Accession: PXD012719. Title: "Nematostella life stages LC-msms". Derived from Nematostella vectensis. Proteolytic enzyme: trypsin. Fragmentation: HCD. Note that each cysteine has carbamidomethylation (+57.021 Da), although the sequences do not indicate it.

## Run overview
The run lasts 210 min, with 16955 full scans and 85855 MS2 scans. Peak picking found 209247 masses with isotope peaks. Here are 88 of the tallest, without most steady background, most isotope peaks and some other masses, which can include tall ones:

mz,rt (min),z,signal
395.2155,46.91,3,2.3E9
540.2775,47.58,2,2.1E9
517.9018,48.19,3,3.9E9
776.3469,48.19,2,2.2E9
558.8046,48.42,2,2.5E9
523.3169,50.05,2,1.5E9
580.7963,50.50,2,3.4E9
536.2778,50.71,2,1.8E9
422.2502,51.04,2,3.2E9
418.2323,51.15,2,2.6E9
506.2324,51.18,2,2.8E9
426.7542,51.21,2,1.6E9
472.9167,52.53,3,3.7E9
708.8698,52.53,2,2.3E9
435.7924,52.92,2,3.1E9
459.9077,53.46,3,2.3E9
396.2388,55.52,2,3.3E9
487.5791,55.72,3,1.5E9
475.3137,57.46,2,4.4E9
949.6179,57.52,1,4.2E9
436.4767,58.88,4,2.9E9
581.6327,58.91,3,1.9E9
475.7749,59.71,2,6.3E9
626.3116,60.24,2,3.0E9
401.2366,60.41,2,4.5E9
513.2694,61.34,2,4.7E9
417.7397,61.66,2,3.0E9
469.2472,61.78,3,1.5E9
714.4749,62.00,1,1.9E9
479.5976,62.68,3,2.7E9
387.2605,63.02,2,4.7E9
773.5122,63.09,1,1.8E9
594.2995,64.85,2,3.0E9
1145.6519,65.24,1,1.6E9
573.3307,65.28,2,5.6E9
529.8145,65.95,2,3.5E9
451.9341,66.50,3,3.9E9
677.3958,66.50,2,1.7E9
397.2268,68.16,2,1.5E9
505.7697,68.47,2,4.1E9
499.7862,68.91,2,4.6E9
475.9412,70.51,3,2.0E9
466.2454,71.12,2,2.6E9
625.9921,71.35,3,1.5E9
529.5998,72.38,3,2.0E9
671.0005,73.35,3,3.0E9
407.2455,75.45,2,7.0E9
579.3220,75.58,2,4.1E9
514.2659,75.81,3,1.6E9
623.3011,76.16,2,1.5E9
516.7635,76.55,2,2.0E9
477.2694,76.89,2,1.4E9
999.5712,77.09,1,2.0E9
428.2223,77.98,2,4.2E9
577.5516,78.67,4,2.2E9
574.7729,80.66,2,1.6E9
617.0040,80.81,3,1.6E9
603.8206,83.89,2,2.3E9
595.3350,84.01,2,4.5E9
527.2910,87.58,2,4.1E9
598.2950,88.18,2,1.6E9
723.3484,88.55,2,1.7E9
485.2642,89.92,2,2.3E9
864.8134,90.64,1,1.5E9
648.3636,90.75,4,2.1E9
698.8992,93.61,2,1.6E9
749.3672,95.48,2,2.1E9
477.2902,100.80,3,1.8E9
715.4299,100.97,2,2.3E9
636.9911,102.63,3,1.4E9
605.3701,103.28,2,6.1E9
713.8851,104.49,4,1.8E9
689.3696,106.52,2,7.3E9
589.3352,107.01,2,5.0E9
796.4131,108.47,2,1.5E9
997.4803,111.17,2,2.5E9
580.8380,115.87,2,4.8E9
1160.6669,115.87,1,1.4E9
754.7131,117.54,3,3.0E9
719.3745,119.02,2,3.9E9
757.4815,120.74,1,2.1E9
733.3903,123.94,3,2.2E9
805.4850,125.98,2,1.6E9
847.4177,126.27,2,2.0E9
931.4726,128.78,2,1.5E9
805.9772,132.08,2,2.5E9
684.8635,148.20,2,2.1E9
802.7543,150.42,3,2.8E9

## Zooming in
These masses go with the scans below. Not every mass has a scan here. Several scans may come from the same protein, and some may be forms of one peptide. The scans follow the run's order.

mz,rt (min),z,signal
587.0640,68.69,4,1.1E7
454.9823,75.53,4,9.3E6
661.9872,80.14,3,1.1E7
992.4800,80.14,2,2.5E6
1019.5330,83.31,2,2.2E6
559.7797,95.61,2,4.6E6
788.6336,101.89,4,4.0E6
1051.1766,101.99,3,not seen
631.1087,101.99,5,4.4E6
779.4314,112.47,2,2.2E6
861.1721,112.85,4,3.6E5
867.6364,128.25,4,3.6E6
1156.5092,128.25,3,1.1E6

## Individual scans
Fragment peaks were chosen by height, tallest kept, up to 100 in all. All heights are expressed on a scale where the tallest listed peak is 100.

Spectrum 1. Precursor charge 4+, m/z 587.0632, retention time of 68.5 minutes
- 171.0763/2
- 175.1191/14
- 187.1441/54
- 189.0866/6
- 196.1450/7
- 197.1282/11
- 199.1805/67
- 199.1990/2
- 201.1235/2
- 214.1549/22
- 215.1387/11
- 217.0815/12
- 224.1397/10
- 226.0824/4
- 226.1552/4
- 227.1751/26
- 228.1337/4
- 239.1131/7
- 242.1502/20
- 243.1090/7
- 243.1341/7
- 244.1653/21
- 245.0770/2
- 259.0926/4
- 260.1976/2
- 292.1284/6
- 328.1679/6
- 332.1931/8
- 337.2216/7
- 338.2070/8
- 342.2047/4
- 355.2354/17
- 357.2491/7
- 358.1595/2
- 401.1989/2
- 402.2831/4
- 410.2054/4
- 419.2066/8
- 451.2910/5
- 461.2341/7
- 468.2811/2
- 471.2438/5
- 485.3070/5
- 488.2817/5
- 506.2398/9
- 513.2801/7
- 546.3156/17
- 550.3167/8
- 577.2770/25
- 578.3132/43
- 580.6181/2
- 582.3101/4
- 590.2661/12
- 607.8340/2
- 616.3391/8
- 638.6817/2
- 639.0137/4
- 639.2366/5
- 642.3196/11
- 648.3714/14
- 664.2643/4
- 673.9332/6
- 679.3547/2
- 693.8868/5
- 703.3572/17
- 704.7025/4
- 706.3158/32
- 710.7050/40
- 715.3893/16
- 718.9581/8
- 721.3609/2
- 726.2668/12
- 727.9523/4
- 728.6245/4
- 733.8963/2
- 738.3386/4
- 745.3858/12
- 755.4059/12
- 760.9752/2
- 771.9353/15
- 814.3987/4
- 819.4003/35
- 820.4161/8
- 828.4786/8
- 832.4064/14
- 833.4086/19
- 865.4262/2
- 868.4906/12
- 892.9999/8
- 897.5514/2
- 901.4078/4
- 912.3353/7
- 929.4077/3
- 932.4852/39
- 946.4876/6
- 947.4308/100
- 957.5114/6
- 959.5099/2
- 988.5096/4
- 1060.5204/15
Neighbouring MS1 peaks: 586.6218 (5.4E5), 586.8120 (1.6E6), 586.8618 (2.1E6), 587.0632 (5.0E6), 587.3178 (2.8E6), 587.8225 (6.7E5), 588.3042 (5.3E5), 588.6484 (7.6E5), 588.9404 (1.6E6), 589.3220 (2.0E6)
Match: TISEEELLSKDSIRPEDVKR with an M+1 precursor
Reliability: very high, 99%
Source protein: GMP phosphodiesterase delta subunit domain-containing protein (NEMVEDRAFT_v1g179537, A7RLW3)
Assigned peaks: y1 (175.1191); y3 (402.2831); y8+++ (338.2070); y9++ (550.3167); y10++ (607.8340); y12++ (715.3893); y13++ (771.9353); y14++ (828.4786); y15++ (892.9999); y16++ (957.5114); y16+++ (638.6817); y18+++ (710.7050); b2 (215.1387); b2-H2O (197.1282); a2 (187.1441); precursor-H2O++++ (582.3101); y16+++ 13C (639.0137)

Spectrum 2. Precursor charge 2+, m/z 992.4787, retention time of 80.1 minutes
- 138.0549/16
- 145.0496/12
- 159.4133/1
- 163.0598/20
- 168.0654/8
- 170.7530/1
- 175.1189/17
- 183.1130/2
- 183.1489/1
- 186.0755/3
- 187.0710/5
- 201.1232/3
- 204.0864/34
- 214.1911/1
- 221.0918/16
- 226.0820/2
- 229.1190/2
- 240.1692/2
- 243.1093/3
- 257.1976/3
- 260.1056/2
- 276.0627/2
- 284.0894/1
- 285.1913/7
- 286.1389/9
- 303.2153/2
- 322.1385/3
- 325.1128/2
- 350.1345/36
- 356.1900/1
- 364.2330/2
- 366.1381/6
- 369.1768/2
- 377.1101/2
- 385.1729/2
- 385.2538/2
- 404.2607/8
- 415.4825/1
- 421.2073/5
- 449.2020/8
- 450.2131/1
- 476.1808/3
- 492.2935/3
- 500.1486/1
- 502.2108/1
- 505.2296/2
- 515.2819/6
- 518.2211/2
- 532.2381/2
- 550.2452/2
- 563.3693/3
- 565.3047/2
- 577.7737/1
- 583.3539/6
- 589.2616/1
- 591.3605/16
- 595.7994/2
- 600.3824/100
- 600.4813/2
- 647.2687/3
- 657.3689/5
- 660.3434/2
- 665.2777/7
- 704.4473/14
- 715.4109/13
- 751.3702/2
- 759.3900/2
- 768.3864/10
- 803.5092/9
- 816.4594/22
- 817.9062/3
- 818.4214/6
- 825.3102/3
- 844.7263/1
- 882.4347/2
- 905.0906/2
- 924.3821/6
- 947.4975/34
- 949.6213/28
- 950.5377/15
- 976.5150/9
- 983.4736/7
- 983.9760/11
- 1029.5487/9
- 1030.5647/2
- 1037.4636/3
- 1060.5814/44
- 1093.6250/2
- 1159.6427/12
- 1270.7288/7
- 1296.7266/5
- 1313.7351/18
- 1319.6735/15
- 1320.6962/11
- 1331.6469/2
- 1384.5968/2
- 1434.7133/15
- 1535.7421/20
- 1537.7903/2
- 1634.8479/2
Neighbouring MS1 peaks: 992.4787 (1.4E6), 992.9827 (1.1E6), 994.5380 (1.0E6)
Match: YGEVTDCVLMTDPVTKR
Reliability: very high, 99%
Source protein: RRM domain-containing protein (NEMVEDRAFT_v1g129799, A7SSE1)
Assigned peaks: y1 (175.1189); y2 (303.2153); y3 (404.2607); y5 (600.3824); y6 (715.4109); y7 (816.4594); y8 (947.4975); y9 (1060.5814); y10 (1159.6427); y11 (1319.6735); y11++ (660.3434); y12 (1434.7133); y13 (1535.7421); y13++ (768.3864); y14 (1634.8479); y14++ (817.9062); y15++ (882.4347); b2 (221.0918); b3 (350.1345); b4 (449.2020); b5 (550.2452); b6 (665.2777); b7 (825.3102); b8 (924.3821); b9 (1037.4636); b12 (1384.5968); y5-NH3 (583.3539); b5-H2O (532.2381); b6-H2O (647.2687); a3 (322.1385); a4 (421.2073); precursor-H2O++ (983.4736); precursor-NH3++ (983.9760); internal VT-H2O (183.1130); internal GE (187.0710); internal VT (201.1232); internal EV (229.1190); internal CV (260.1056); internal DC (276.0627); internal GEV (286.1389); internal TDC (377.1101); internal VTDC (476.1808)

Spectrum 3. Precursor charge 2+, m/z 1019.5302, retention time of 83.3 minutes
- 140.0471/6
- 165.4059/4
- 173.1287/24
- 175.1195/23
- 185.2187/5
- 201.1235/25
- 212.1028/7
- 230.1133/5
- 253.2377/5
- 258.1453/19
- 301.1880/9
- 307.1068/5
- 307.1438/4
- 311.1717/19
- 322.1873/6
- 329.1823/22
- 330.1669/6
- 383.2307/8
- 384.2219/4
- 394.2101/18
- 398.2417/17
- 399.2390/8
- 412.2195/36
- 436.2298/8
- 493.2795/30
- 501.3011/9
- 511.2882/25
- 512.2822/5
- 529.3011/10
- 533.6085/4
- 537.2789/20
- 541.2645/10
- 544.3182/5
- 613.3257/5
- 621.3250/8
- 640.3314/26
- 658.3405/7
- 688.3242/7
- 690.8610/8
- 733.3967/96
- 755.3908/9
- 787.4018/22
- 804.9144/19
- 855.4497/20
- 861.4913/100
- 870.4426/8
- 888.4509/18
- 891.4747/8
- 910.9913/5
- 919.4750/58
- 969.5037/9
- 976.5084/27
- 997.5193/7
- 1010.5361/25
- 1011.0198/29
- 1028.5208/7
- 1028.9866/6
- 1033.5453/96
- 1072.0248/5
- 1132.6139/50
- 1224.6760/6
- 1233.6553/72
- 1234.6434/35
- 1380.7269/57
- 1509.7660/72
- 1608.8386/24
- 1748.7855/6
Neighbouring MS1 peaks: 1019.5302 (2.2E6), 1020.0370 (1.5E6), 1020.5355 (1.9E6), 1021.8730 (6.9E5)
Match: TVGATVEFTVGDKPVTNFR
Reliability: very high, 99%
Source protein: GMP phosphodiesterase delta subunit domain-containing protein (NEMVEDRAFT_v1g179537, A7RLW3)
Assigned peaks: y1 (175.1195); y2 (322.1873); y3 (436.2298); y4 (537.2789); y6 (733.3967); y7 (861.4913); y8 (976.5084); y9 (1033.5453); y10 (1132.6139); y11 (1233.6553); y12 (1380.7269); y12++ (690.8610); y13 (1509.7660); y13++ (755.3908); y14 (1608.8386); y14++ (804.9144); y15++ (855.4497); y17++ (919.4750); b2 (201.1235); b3 (258.1453); b4 (329.1823); b6 (529.3011); b7 (658.3405); b4-H2O (311.1717); b5-H2O (412.2195); b6-H2O (511.2882); b7-H2O (640.3314); b8-H2O (787.4018); b9-H2O (888.4509); a2 (173.1287); a4 (301.1880); a6 (501.3011); precursor-H2O++ (1010.5361); precursor-NH3++ (1011.0198); internal GAT-H2O (212.1028); internal GAT (230.1133); internal TVE (330.1669)

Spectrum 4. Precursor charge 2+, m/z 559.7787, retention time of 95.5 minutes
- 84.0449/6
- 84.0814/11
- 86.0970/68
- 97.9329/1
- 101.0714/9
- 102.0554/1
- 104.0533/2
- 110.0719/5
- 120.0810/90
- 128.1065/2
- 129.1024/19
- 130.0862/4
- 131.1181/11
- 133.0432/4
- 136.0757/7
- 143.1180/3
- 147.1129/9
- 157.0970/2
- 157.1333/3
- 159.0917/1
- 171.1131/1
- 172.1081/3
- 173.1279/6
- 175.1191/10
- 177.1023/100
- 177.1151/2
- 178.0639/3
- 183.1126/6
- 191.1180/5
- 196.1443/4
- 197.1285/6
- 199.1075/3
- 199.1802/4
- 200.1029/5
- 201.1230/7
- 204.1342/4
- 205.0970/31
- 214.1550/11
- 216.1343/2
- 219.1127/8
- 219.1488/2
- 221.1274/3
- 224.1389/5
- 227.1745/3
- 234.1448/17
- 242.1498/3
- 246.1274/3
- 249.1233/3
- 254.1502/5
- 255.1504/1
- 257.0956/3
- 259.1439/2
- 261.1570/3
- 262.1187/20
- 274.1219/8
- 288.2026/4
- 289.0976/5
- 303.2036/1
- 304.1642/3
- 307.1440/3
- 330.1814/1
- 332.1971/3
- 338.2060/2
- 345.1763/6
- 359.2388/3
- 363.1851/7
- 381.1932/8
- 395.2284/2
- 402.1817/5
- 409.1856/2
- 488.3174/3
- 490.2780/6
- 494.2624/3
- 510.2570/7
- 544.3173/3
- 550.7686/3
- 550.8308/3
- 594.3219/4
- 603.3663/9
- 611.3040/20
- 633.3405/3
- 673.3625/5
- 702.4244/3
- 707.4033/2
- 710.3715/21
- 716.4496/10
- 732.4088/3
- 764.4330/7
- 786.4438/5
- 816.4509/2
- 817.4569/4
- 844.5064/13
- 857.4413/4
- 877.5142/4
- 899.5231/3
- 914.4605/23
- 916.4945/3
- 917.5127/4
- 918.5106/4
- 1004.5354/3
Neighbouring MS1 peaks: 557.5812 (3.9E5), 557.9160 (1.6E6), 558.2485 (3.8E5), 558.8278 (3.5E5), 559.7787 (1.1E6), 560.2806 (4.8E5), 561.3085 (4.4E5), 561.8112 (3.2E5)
Match: GFGFVTFESK
Reliability: very high, 99%
Source protein: RRM domain-containing protein (NEMVEDRAFT_v1g129799, A7SSE1)
Assigned peaks: y1 (147.1129); y2 (234.1448); y3 (363.1851); y4 (510.2570); y5 (611.3040); y6 (710.3715); y7 (857.4413); y8 (914.4605); b2 (205.0970); b3 (262.1187); b4 (409.1856); y1-H2O (129.1024); y1-NH3 (130.0862); y2-H2O (216.1343); y3-H2O (345.1763); a2 (177.1023); a4 (381.1932); precursor-H2O++ (550.7686); internal VT-CO (173.1279); internal VT-H2O (183.1126); internal VT (201.1230); internal TF-CO (221.1274); internal TF (249.1233); internal GFV (304.1642); immonium E-H2O (84.0449); immonium K-NH3 (84.0814); immonium E (102.0554); immonium F (120.0810)

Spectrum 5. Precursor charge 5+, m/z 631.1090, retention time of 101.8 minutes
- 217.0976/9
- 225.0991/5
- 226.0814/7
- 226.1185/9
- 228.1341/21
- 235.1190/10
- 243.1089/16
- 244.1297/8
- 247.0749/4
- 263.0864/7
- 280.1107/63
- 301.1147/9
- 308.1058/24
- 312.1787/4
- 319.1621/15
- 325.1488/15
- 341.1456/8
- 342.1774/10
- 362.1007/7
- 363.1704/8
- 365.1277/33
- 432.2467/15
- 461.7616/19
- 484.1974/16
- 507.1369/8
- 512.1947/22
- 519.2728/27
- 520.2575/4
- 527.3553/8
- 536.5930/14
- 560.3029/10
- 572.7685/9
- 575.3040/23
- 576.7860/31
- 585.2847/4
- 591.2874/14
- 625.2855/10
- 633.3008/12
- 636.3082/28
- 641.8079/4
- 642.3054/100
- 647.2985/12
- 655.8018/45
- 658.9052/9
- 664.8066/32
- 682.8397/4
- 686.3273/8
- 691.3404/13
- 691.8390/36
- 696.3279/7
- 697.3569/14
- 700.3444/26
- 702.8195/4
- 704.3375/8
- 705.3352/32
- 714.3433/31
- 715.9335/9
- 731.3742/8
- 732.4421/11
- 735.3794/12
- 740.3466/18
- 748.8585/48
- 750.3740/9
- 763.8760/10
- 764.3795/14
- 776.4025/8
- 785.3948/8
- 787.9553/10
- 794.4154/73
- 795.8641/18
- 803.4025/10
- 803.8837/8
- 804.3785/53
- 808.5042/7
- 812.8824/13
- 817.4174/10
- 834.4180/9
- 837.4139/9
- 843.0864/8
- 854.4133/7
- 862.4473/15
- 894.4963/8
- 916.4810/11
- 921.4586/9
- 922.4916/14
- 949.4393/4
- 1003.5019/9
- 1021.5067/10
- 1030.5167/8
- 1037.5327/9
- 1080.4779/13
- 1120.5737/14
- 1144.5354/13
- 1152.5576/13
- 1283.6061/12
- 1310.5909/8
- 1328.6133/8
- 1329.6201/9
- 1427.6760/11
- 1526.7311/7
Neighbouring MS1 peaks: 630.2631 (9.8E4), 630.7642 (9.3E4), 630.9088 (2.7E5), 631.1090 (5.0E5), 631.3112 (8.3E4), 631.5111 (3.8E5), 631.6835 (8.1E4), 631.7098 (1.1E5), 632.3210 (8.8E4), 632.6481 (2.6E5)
Match: CFGFITFRDPSVVQNVMDDKPHQLDGK with an M+1 precursor
Reliability: very high, 98%
Source protein: RRM domain-containing protein (NEMVEDRAFT_v1g129799, A7SSE1)
Assigned peaks: y3 (319.1621); y4 (432.2467); y5 (560.3029); y6 (697.3569); y7 (794.4154); y8++ (461.7616); y9 (1037.5327); y9++ (519.2728); y10 (1152.5576); y10++ (576.7860); y11 (1283.6061); y11++ (642.3054); y12++ (691.8390); y13++ (748.8585); y14++ (812.8824); b2 (308.1058); b3 (365.1277); b4 (512.1947); b5 (625.2855); b9 (1144.5354); b9++ (572.7685); b11 (1328.6133); b11++ (664.8066); b12 (1427.6760); b12++ (714.3433); b13 (1526.7311); b13++ (763.8760); y7-H2O (776.4025); y11-H2O++ (633.3008); y12-H2O++ (682.8397); y13-NH3++ (740.3466); y14-H2O++ (803.8837); y14-NH3++ (804.3785); b11-H2O (1310.5909); b11-H2O++ (655.8018); b12-H2O++ (705.3352); a2 (280.1107); a4 (484.1974); internal VQ (228.1341); internal PH (235.1190); internal QN (243.1089); internal DK (244.1297); internal MD (247.0749); internal VQN (342.1774); internal MDD (362.1007); internal PHQLD (591.2874); b13++ 13C (764.3795); b11 13C (1329.6201)

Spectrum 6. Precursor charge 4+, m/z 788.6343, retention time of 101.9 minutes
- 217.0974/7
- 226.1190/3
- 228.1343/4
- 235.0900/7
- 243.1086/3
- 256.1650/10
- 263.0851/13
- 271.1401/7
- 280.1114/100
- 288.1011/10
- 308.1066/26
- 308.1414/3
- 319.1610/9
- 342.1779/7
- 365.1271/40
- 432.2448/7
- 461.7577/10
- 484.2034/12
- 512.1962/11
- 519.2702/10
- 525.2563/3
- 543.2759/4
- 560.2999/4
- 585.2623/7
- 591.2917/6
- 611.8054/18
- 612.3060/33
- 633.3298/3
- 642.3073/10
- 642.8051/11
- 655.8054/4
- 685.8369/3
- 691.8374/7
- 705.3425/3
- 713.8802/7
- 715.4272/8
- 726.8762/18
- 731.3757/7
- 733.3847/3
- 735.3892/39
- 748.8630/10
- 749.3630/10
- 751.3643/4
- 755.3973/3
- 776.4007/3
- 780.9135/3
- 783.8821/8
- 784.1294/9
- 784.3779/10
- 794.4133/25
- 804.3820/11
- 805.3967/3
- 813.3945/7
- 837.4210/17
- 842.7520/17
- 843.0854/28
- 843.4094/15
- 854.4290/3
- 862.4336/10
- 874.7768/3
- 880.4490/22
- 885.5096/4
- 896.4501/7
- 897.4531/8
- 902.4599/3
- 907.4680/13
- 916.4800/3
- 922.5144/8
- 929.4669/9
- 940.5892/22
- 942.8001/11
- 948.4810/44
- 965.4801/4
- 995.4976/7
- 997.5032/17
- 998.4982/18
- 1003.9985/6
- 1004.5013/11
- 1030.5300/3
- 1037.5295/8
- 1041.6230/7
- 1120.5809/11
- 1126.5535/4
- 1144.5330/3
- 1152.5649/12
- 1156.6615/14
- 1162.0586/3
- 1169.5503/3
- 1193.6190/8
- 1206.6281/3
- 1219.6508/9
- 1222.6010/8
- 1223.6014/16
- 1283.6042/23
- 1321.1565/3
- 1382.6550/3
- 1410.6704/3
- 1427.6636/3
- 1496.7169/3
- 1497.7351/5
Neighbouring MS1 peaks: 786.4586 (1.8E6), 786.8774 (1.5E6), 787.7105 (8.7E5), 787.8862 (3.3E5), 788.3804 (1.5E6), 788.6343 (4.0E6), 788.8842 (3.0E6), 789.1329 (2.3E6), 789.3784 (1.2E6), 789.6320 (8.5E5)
Match: CFGFITFRDPSVVQNVMDDKPHQLDGK with an M+1 precursor
Reliability: very high, 99%
Source protein: RRM domain-containing protein (NEMVEDRAFT_v1g129799, A7SSE1)
Assigned peaks: y3 (319.1610); y4 (432.2448); y5 (560.2999); y7 (794.4133); y8 (922.5144); y8++ (461.7577); y9 (1037.5295); y9++ (519.2702); y10 (1152.5649); y11 (1283.6042); y11++ (642.3073); y12 (1382.6550); y12++ (691.8374); y13 (1496.7169); y13++ (748.8630); y15++ (862.4336); y18++ (1003.9985); y22+++ (842.7520); y23+++ (880.4490); y24+++ (929.4669); y25+++ (948.4810); y26+++ (997.5032); b2 (308.1066); b3 (365.1271); b4 (512.1962); b9 (1144.5330); b12 (1427.6636); y5-NH3 (543.2759); y7-H2O (776.4007); y14-NH3++ (804.3820); y18-NH3++ (995.4976); b11-H2O++ (655.8054); b12-NH3 (1410.6704); b12-H2O++ (705.3425); a2 (280.1114); a4 (484.2034); precursor-H2O++++ (783.8821); precursor-NH3++++ (784.1294); internal VQ (228.1343); internal QN (243.1086); internal VQN (342.1779); internal PHQLD (591.2917); y11++ 13C (642.8051); y13++ 13C (749.3630); precursor-NH3++++ 13C (784.3779); y22+++ 13C (843.0854); y18++ 13C (1004.5013)

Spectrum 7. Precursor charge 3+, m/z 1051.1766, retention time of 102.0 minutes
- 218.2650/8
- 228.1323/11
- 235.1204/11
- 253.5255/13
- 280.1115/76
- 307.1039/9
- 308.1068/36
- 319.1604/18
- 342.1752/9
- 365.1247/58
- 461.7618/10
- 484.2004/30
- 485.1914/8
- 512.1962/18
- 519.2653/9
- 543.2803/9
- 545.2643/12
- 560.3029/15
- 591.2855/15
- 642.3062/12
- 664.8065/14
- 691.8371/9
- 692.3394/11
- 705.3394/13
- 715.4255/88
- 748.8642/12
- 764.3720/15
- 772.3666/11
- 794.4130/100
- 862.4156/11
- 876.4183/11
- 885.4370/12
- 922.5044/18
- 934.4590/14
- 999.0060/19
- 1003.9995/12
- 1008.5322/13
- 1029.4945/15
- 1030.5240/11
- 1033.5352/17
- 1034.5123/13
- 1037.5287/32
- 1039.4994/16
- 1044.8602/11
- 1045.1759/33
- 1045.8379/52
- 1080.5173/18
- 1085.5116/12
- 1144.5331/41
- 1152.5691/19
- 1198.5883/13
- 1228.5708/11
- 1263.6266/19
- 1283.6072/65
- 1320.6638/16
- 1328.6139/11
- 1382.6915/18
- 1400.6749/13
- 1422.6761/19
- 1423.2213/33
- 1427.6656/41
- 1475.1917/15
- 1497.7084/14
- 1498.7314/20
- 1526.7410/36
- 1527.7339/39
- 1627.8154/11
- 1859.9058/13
Match: CFGFITFRDPSVVQNVMDDKPHQLDGK with an M+1 precursor
Reliability: very high, 99%
Source protein: RRM domain-containing protein (NEMVEDRAFT_v1g129799, A7SSE1)
Assigned peaks: y3 (319.1604); y5 (560.3029); y7 (794.4130); y8 (922.5044); y8++ (461.7618); y9 (1037.5287); y9++ (519.2653); y10 (1152.5691); y11 (1283.6072); y11++ (642.3062); y12 (1382.6915); y12++ (691.8371); y13++ (748.8642); y15++ (862.4156); y18++ (1003.9995); y22++ (1263.6266); b2 (308.1068); b3 (365.1247); b4 (512.1962); b8 (1029.4945); b9 (1144.5331); b11 (1328.6139); b11++ (664.8065); b12 (1427.6656); b13 (1526.7410); b16++ (934.4590); y5-NH3 (543.2803); b12-H2O++ (705.3394); b15-NH3++ (876.4183); a2 (280.1115); a4 (484.2004); precursor-NH3+++ (1045.1759); internal VQ (228.1323); internal PH (235.1204); internal VQN (342.1752); internal PHQLD (591.2855); y12++ 13C (692.3394); b13 13C (1527.7339)

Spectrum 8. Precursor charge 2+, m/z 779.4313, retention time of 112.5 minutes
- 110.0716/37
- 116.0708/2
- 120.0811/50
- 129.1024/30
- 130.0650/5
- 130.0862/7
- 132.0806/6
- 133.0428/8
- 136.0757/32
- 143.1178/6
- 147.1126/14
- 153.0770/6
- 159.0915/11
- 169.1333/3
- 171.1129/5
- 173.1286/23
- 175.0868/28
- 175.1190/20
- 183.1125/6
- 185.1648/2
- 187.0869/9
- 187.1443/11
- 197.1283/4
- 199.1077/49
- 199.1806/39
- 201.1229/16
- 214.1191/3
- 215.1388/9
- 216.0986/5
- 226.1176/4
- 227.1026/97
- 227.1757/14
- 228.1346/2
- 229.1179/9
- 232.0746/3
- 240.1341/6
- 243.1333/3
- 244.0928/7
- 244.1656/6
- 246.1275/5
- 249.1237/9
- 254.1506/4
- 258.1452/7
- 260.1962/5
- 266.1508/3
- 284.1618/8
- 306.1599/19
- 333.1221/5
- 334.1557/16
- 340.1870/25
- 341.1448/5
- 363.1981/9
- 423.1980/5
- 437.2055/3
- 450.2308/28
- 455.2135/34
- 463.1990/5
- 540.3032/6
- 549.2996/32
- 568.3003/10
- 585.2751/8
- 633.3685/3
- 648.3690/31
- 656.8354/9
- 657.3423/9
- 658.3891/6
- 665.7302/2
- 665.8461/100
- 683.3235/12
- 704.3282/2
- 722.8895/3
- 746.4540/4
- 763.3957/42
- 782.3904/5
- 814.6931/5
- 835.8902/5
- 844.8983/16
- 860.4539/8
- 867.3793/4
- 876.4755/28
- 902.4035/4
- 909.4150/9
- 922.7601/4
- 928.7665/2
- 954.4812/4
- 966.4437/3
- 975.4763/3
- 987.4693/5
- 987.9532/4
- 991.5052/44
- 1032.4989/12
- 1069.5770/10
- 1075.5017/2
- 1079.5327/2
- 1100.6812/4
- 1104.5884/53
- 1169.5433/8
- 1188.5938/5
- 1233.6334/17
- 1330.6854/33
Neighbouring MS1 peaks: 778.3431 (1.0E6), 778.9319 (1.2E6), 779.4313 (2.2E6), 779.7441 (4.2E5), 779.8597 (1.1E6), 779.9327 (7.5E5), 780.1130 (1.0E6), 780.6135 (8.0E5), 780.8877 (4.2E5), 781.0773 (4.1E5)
Match: LLPELDLDVVSSTR with an M+1 precursor
Reliability: very high, 99%
Source protein: Ubiquitin-like modifier-activating enzyme ATG7 (NEMVEDRAFT_v1g30771, A7RFZ1)
Assigned peaks: y1 (175.1190); y3 (363.1981); y4 (450.2308); y5 (549.2996); y6 (648.3690); y7 (763.3957); y8 (876.4755); y9 (991.5052); y10 (1104.5884); y11 (1233.6334); y12 (1330.6854); y12++ (665.8461); b2 (227.1757); y12-H2O++ (656.8354); a2 (199.1806); internal LPE (340.1870); internal PELD (455.2135); internal PELDL (568.3003); internal PELDLD (683.3235); y12-H2O++ 13C (657.3423)

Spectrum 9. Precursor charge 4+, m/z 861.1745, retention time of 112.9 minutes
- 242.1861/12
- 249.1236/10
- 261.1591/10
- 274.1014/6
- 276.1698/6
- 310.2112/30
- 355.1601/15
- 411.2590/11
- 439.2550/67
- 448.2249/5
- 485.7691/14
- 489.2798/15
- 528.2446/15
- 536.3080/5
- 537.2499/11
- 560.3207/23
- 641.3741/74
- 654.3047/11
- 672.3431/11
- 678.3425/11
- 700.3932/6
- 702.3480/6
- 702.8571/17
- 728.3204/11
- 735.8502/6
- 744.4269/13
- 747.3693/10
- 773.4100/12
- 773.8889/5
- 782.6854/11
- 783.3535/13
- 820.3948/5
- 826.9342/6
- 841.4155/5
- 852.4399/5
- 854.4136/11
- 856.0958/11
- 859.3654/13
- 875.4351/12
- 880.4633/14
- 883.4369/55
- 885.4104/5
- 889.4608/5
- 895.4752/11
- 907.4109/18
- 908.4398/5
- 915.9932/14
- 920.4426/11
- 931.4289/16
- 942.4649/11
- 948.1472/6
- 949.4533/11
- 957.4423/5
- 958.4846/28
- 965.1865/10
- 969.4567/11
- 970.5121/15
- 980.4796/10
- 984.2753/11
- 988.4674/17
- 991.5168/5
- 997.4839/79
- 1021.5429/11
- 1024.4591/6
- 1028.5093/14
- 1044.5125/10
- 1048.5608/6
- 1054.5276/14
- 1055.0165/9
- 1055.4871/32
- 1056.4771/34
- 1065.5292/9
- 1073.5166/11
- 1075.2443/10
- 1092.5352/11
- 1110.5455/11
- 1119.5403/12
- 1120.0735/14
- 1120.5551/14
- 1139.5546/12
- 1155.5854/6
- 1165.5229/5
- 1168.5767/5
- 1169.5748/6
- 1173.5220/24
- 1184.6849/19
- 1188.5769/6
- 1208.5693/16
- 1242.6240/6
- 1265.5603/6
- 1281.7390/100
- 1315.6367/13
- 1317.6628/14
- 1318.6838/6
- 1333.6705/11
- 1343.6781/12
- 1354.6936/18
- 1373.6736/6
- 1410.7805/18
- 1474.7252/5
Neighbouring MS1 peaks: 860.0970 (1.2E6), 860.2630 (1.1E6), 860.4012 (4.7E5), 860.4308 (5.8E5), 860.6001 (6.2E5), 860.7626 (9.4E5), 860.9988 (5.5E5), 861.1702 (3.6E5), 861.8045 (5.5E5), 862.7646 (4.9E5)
Match: IFPGVNSSGEMLTIPMPGHTMGQSPEAIASVQR with an M+2 precursor
Reliability: high, 90%
Source protein: Ubiquitin-like modifier-activating enzyme ATG7 (NEMVEDRAFT_v1g30771, A7RFZ1)
Assigned peaks: y4 (489.2798); y5 (560.3207); y7 (744.4269); y9++ (485.7691); y12 (1242.6240); y13 (1373.6736); y14 (1474.7252); y17++ (883.4369); y19++ (997.4839); b2 (261.1591); b10 (988.4674); b13 (1333.6705); y11-NH3 (1168.5767); y13-H2O++ (678.3425); b9-H2O (841.4155); b13-H2O (1315.6367); b22-NH3++ (1119.5403); internal SGE (274.1014); y11-NH3 13C (1169.5748)

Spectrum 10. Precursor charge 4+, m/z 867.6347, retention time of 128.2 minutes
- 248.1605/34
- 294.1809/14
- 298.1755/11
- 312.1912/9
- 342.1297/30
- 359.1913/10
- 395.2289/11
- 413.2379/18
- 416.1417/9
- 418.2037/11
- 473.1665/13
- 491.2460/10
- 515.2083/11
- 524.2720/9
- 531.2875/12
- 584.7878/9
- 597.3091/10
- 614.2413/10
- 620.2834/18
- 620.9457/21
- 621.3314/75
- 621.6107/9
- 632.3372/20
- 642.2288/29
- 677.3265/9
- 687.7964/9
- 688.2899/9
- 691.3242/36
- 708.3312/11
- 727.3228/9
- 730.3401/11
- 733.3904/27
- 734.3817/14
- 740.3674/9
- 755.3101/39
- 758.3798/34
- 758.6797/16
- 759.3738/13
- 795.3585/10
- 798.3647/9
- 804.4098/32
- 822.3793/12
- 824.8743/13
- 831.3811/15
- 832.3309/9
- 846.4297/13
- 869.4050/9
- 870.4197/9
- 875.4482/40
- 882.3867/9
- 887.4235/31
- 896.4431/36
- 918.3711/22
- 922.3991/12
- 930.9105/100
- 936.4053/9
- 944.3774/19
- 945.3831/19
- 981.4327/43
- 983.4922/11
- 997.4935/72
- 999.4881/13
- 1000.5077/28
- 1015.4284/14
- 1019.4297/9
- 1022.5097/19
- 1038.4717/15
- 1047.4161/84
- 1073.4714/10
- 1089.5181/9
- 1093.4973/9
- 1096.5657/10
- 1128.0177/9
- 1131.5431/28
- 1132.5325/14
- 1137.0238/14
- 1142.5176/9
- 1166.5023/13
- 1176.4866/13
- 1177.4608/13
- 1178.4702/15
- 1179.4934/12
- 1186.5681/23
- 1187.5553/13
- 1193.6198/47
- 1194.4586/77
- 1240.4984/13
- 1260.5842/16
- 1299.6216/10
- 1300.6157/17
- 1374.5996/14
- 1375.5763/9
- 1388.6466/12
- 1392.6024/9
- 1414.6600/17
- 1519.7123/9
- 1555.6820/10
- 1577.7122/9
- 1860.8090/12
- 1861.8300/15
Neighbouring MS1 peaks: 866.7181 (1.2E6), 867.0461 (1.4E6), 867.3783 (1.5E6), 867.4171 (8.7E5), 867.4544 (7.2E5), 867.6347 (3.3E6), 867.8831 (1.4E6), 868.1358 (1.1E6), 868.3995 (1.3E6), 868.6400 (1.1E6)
Match: NTCEHIYEFPTLTPDEMQEMIEHPFETK with an M+1 precursor
Reliability: very high, 99%
Source protein: GMP phosphodiesterase delta subunit domain-containing protein (NEMVEDRAFT_v1g179537, A7RLW3)
Assigned peaks: y2 (248.1605); y4 (524.2720); y5 (621.3314); y6 (758.3798); y7 (887.4235); y8 (1000.5077); y9 (1131.5431); y10 (1260.5842); y11 (1388.6466); y12 (1519.7123); y13++ (824.8743); y14++ (882.3867); y15 (1860.8090); y15++ (930.9105); y15+++ (620.9457); y16++ (981.4327); y19++ (1137.0238); b5 (642.2288); b6 (755.3101); b7 (918.3711); b8 (1047.4161); b11 (1392.6024); y3-H2O (359.1913); y6-H2O (740.3674); y7-H2O (869.4050); y8-NH3 (983.4922); y15-NH3++ (922.3991); y19-H2O++ (1128.0177); b8-H2O++ (515.2083); b9-H2O (1176.4866); b9-NH3 (1177.4608); b11-NH3 (1375.5763); b11-H2O++ (687.7964); b11-NH3++ (688.2899); b13-NH3++ (795.3585); a6 (727.3228); a8 (1019.4297); internal PTL-H2O (294.1809); internal PTL (312.1912); internal PDE (342.1297); internal PTLT (413.2379); internal PDEM (473.1665); b9-NH3 13C (1178.4702)

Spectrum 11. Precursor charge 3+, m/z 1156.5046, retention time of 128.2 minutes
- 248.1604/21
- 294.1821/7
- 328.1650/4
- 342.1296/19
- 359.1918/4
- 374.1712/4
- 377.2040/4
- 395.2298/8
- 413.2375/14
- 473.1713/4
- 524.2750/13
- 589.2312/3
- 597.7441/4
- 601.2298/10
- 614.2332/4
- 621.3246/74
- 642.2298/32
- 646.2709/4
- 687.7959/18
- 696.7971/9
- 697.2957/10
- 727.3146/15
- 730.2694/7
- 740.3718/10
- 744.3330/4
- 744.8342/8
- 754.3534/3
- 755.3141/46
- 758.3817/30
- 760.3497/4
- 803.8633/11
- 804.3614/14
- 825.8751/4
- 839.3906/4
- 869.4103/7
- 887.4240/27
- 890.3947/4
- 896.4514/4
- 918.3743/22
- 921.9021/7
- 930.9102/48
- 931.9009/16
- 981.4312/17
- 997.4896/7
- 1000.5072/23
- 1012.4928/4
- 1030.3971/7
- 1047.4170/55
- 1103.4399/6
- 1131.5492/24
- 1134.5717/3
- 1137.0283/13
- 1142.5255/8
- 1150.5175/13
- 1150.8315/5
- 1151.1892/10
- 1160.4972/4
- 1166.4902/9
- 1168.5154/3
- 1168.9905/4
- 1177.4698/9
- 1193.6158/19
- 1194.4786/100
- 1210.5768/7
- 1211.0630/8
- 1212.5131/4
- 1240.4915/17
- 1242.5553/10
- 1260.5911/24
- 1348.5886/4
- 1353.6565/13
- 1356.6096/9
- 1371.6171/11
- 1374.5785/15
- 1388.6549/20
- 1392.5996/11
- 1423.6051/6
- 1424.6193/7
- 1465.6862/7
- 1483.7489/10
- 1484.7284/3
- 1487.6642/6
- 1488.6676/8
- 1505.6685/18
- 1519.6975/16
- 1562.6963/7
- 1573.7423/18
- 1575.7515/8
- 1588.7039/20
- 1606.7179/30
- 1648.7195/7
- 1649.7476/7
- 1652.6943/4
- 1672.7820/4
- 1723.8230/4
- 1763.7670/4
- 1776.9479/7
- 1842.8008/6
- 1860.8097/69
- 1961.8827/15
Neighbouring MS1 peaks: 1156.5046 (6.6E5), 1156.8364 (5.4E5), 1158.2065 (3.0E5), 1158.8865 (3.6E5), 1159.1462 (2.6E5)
Match: NTCEHIYEFPTLTPDEMQEMIEHPFETK with an M+1 precursor
Reliability: high, 90%
Source protein: GMP phosphodiesterase delta subunit domain-containing protein (NEMVEDRAFT_v1g179537, A7RLW3)
Assigned peaks: y2 (248.1604); y3 (377.2040); y4 (524.2750); y5 (621.3246); y6 (758.3817); y7 (887.4240); y8 (1000.5072); y9 (1131.5492); y10 (1260.5911); y11 (1388.6549); y12 (1519.6975); y12++ (760.3497); y13 (1648.7195); y14 (1763.7670); y15 (1860.8097); y15++ (930.9102); y16 (1961.8827); y16++ (981.4312); y19++ (1137.0283); y22++ (1356.6096); b5 (642.2298); b6 (755.3141); b7 (918.3743); b8 (1047.4170); b9 (1194.4786); b9++ (597.7441); b10++ (646.2709); b11 (1392.5996); b11++ (696.7971); b12 (1505.6685); b13 (1606.7179); b13++ (803.8633); b23++ (1423.6051); y3-H2O (359.1918); y6-H2O (740.3718); y7-H2O (869.4103); y11-NH3 (1371.6171); y15-H2O (1842.8008); y15-H2O++ (921.9021); b8-NH3 (1030.3971); b9-NH3 (1177.4698); b9-NH3++ (589.2312); b11-H2O (1374.5785); b11-H2O++ (687.7959); b12-H2O (1487.6642); b12-H2O++ (744.3330); b12-NH3++ (744.8342); b13-H2O (1588.7039); a5 (614.2332); a6 (727.3146); a9 (1166.4902); precursor-NH3+++ (1150.5175); internal PDE (342.1296); internal EFP (374.1712); internal PTLT (413.2375); internal PDEM (473.1713); internal PDEMQ (601.2298); internal PDEMQE (730.2694); b11++ 13C (697.2957); b13++ 13C (804.3614); b12-H2O 13C (1488.6676)

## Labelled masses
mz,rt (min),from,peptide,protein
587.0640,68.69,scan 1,TISEEELLSKDSIRPEDVKR with an M+1 precursor,GMP phosphodiesterase delta subunit domain-containing protein (A7RLW3)
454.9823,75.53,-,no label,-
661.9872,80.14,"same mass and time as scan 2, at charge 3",YGEVTDCVLMTDPVTKR,RRM domain-containing protein (A7SSE1)
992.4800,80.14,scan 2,YGEVTDCVLMTDPVTKR,RRM domain-containing protein (A7SSE1)
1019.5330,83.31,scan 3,TVGATVEFTVGDKPVTNFR,GMP phosphodiesterase delta subunit domain-containing protein (A7RLW3)
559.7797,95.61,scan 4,GFGFVTFESK,RRM domain-containing protein (A7SSE1)
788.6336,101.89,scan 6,CFGFITFRDPSVVQNVMDDKPHQLDGK with an M+1 precursor,RRM domain-containing protein (A7SSE1)
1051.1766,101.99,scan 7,CFGFITFRDPSVVQNVMDDKPHQLDGK with an M+1 precursor,RRM domain-containing protein (A7SSE1)
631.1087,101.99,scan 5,CFGFITFRDPSVVQNVMDDKPHQLDGK with an M+1 precursor,RRM domain-containing protein (A7SSE1)
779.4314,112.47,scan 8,LLPELDLDVVSSTR with an M+1 precursor,Ubiquitin-like modifier-activating enzyme ATG7 (A7RFZ1)
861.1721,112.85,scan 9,IFPGVNSSGEMLTIPMPGHTMGQSPEAIASVQR with an M+2 precursor,Ubiquitin-like modifier-activating enzyme ATG7 (A7RFZ1)
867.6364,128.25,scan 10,NTCEHIYEFPTLTPDEMQEMIEHPFETK with an M+1 precursor,GMP phosphodiesterase delta subunit domain-containing protein (A7RLW3)
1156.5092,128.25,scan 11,NTCEHIYEFPTLTPDEMQEMIEHPFETK with an M+1 precursor,GMP phosphodiesterase delta subunit domain-containing protein (A7RLW3)

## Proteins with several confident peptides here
- Scans 1, 3, 10 and 11: 3 peptides of GMP phosphodiesterase delta subunit domain-containing protein (NEMVEDRAFT_v1g179537, A7RLW3). These scans cover residues 32-51, 125-143 and 171-198 of its 221 residues.
- Scans 2, 4, 5, 6 and 7: 3 peptides of RRM domain-containing protein (NEMVEDRAFT_v1g129799, A7SSE1). These scans cover residues 24-40, 43-69 and 136-145 of its 164 residues.
- Scans 8 and 9: 2 peptides of Ubiquitin-like modifier-activating enzyme ATG7 (NEMVEDRAFT_v1g30771, A7RFZ1). These scans cover residues 345-358 and 425-457 of its 667 residues.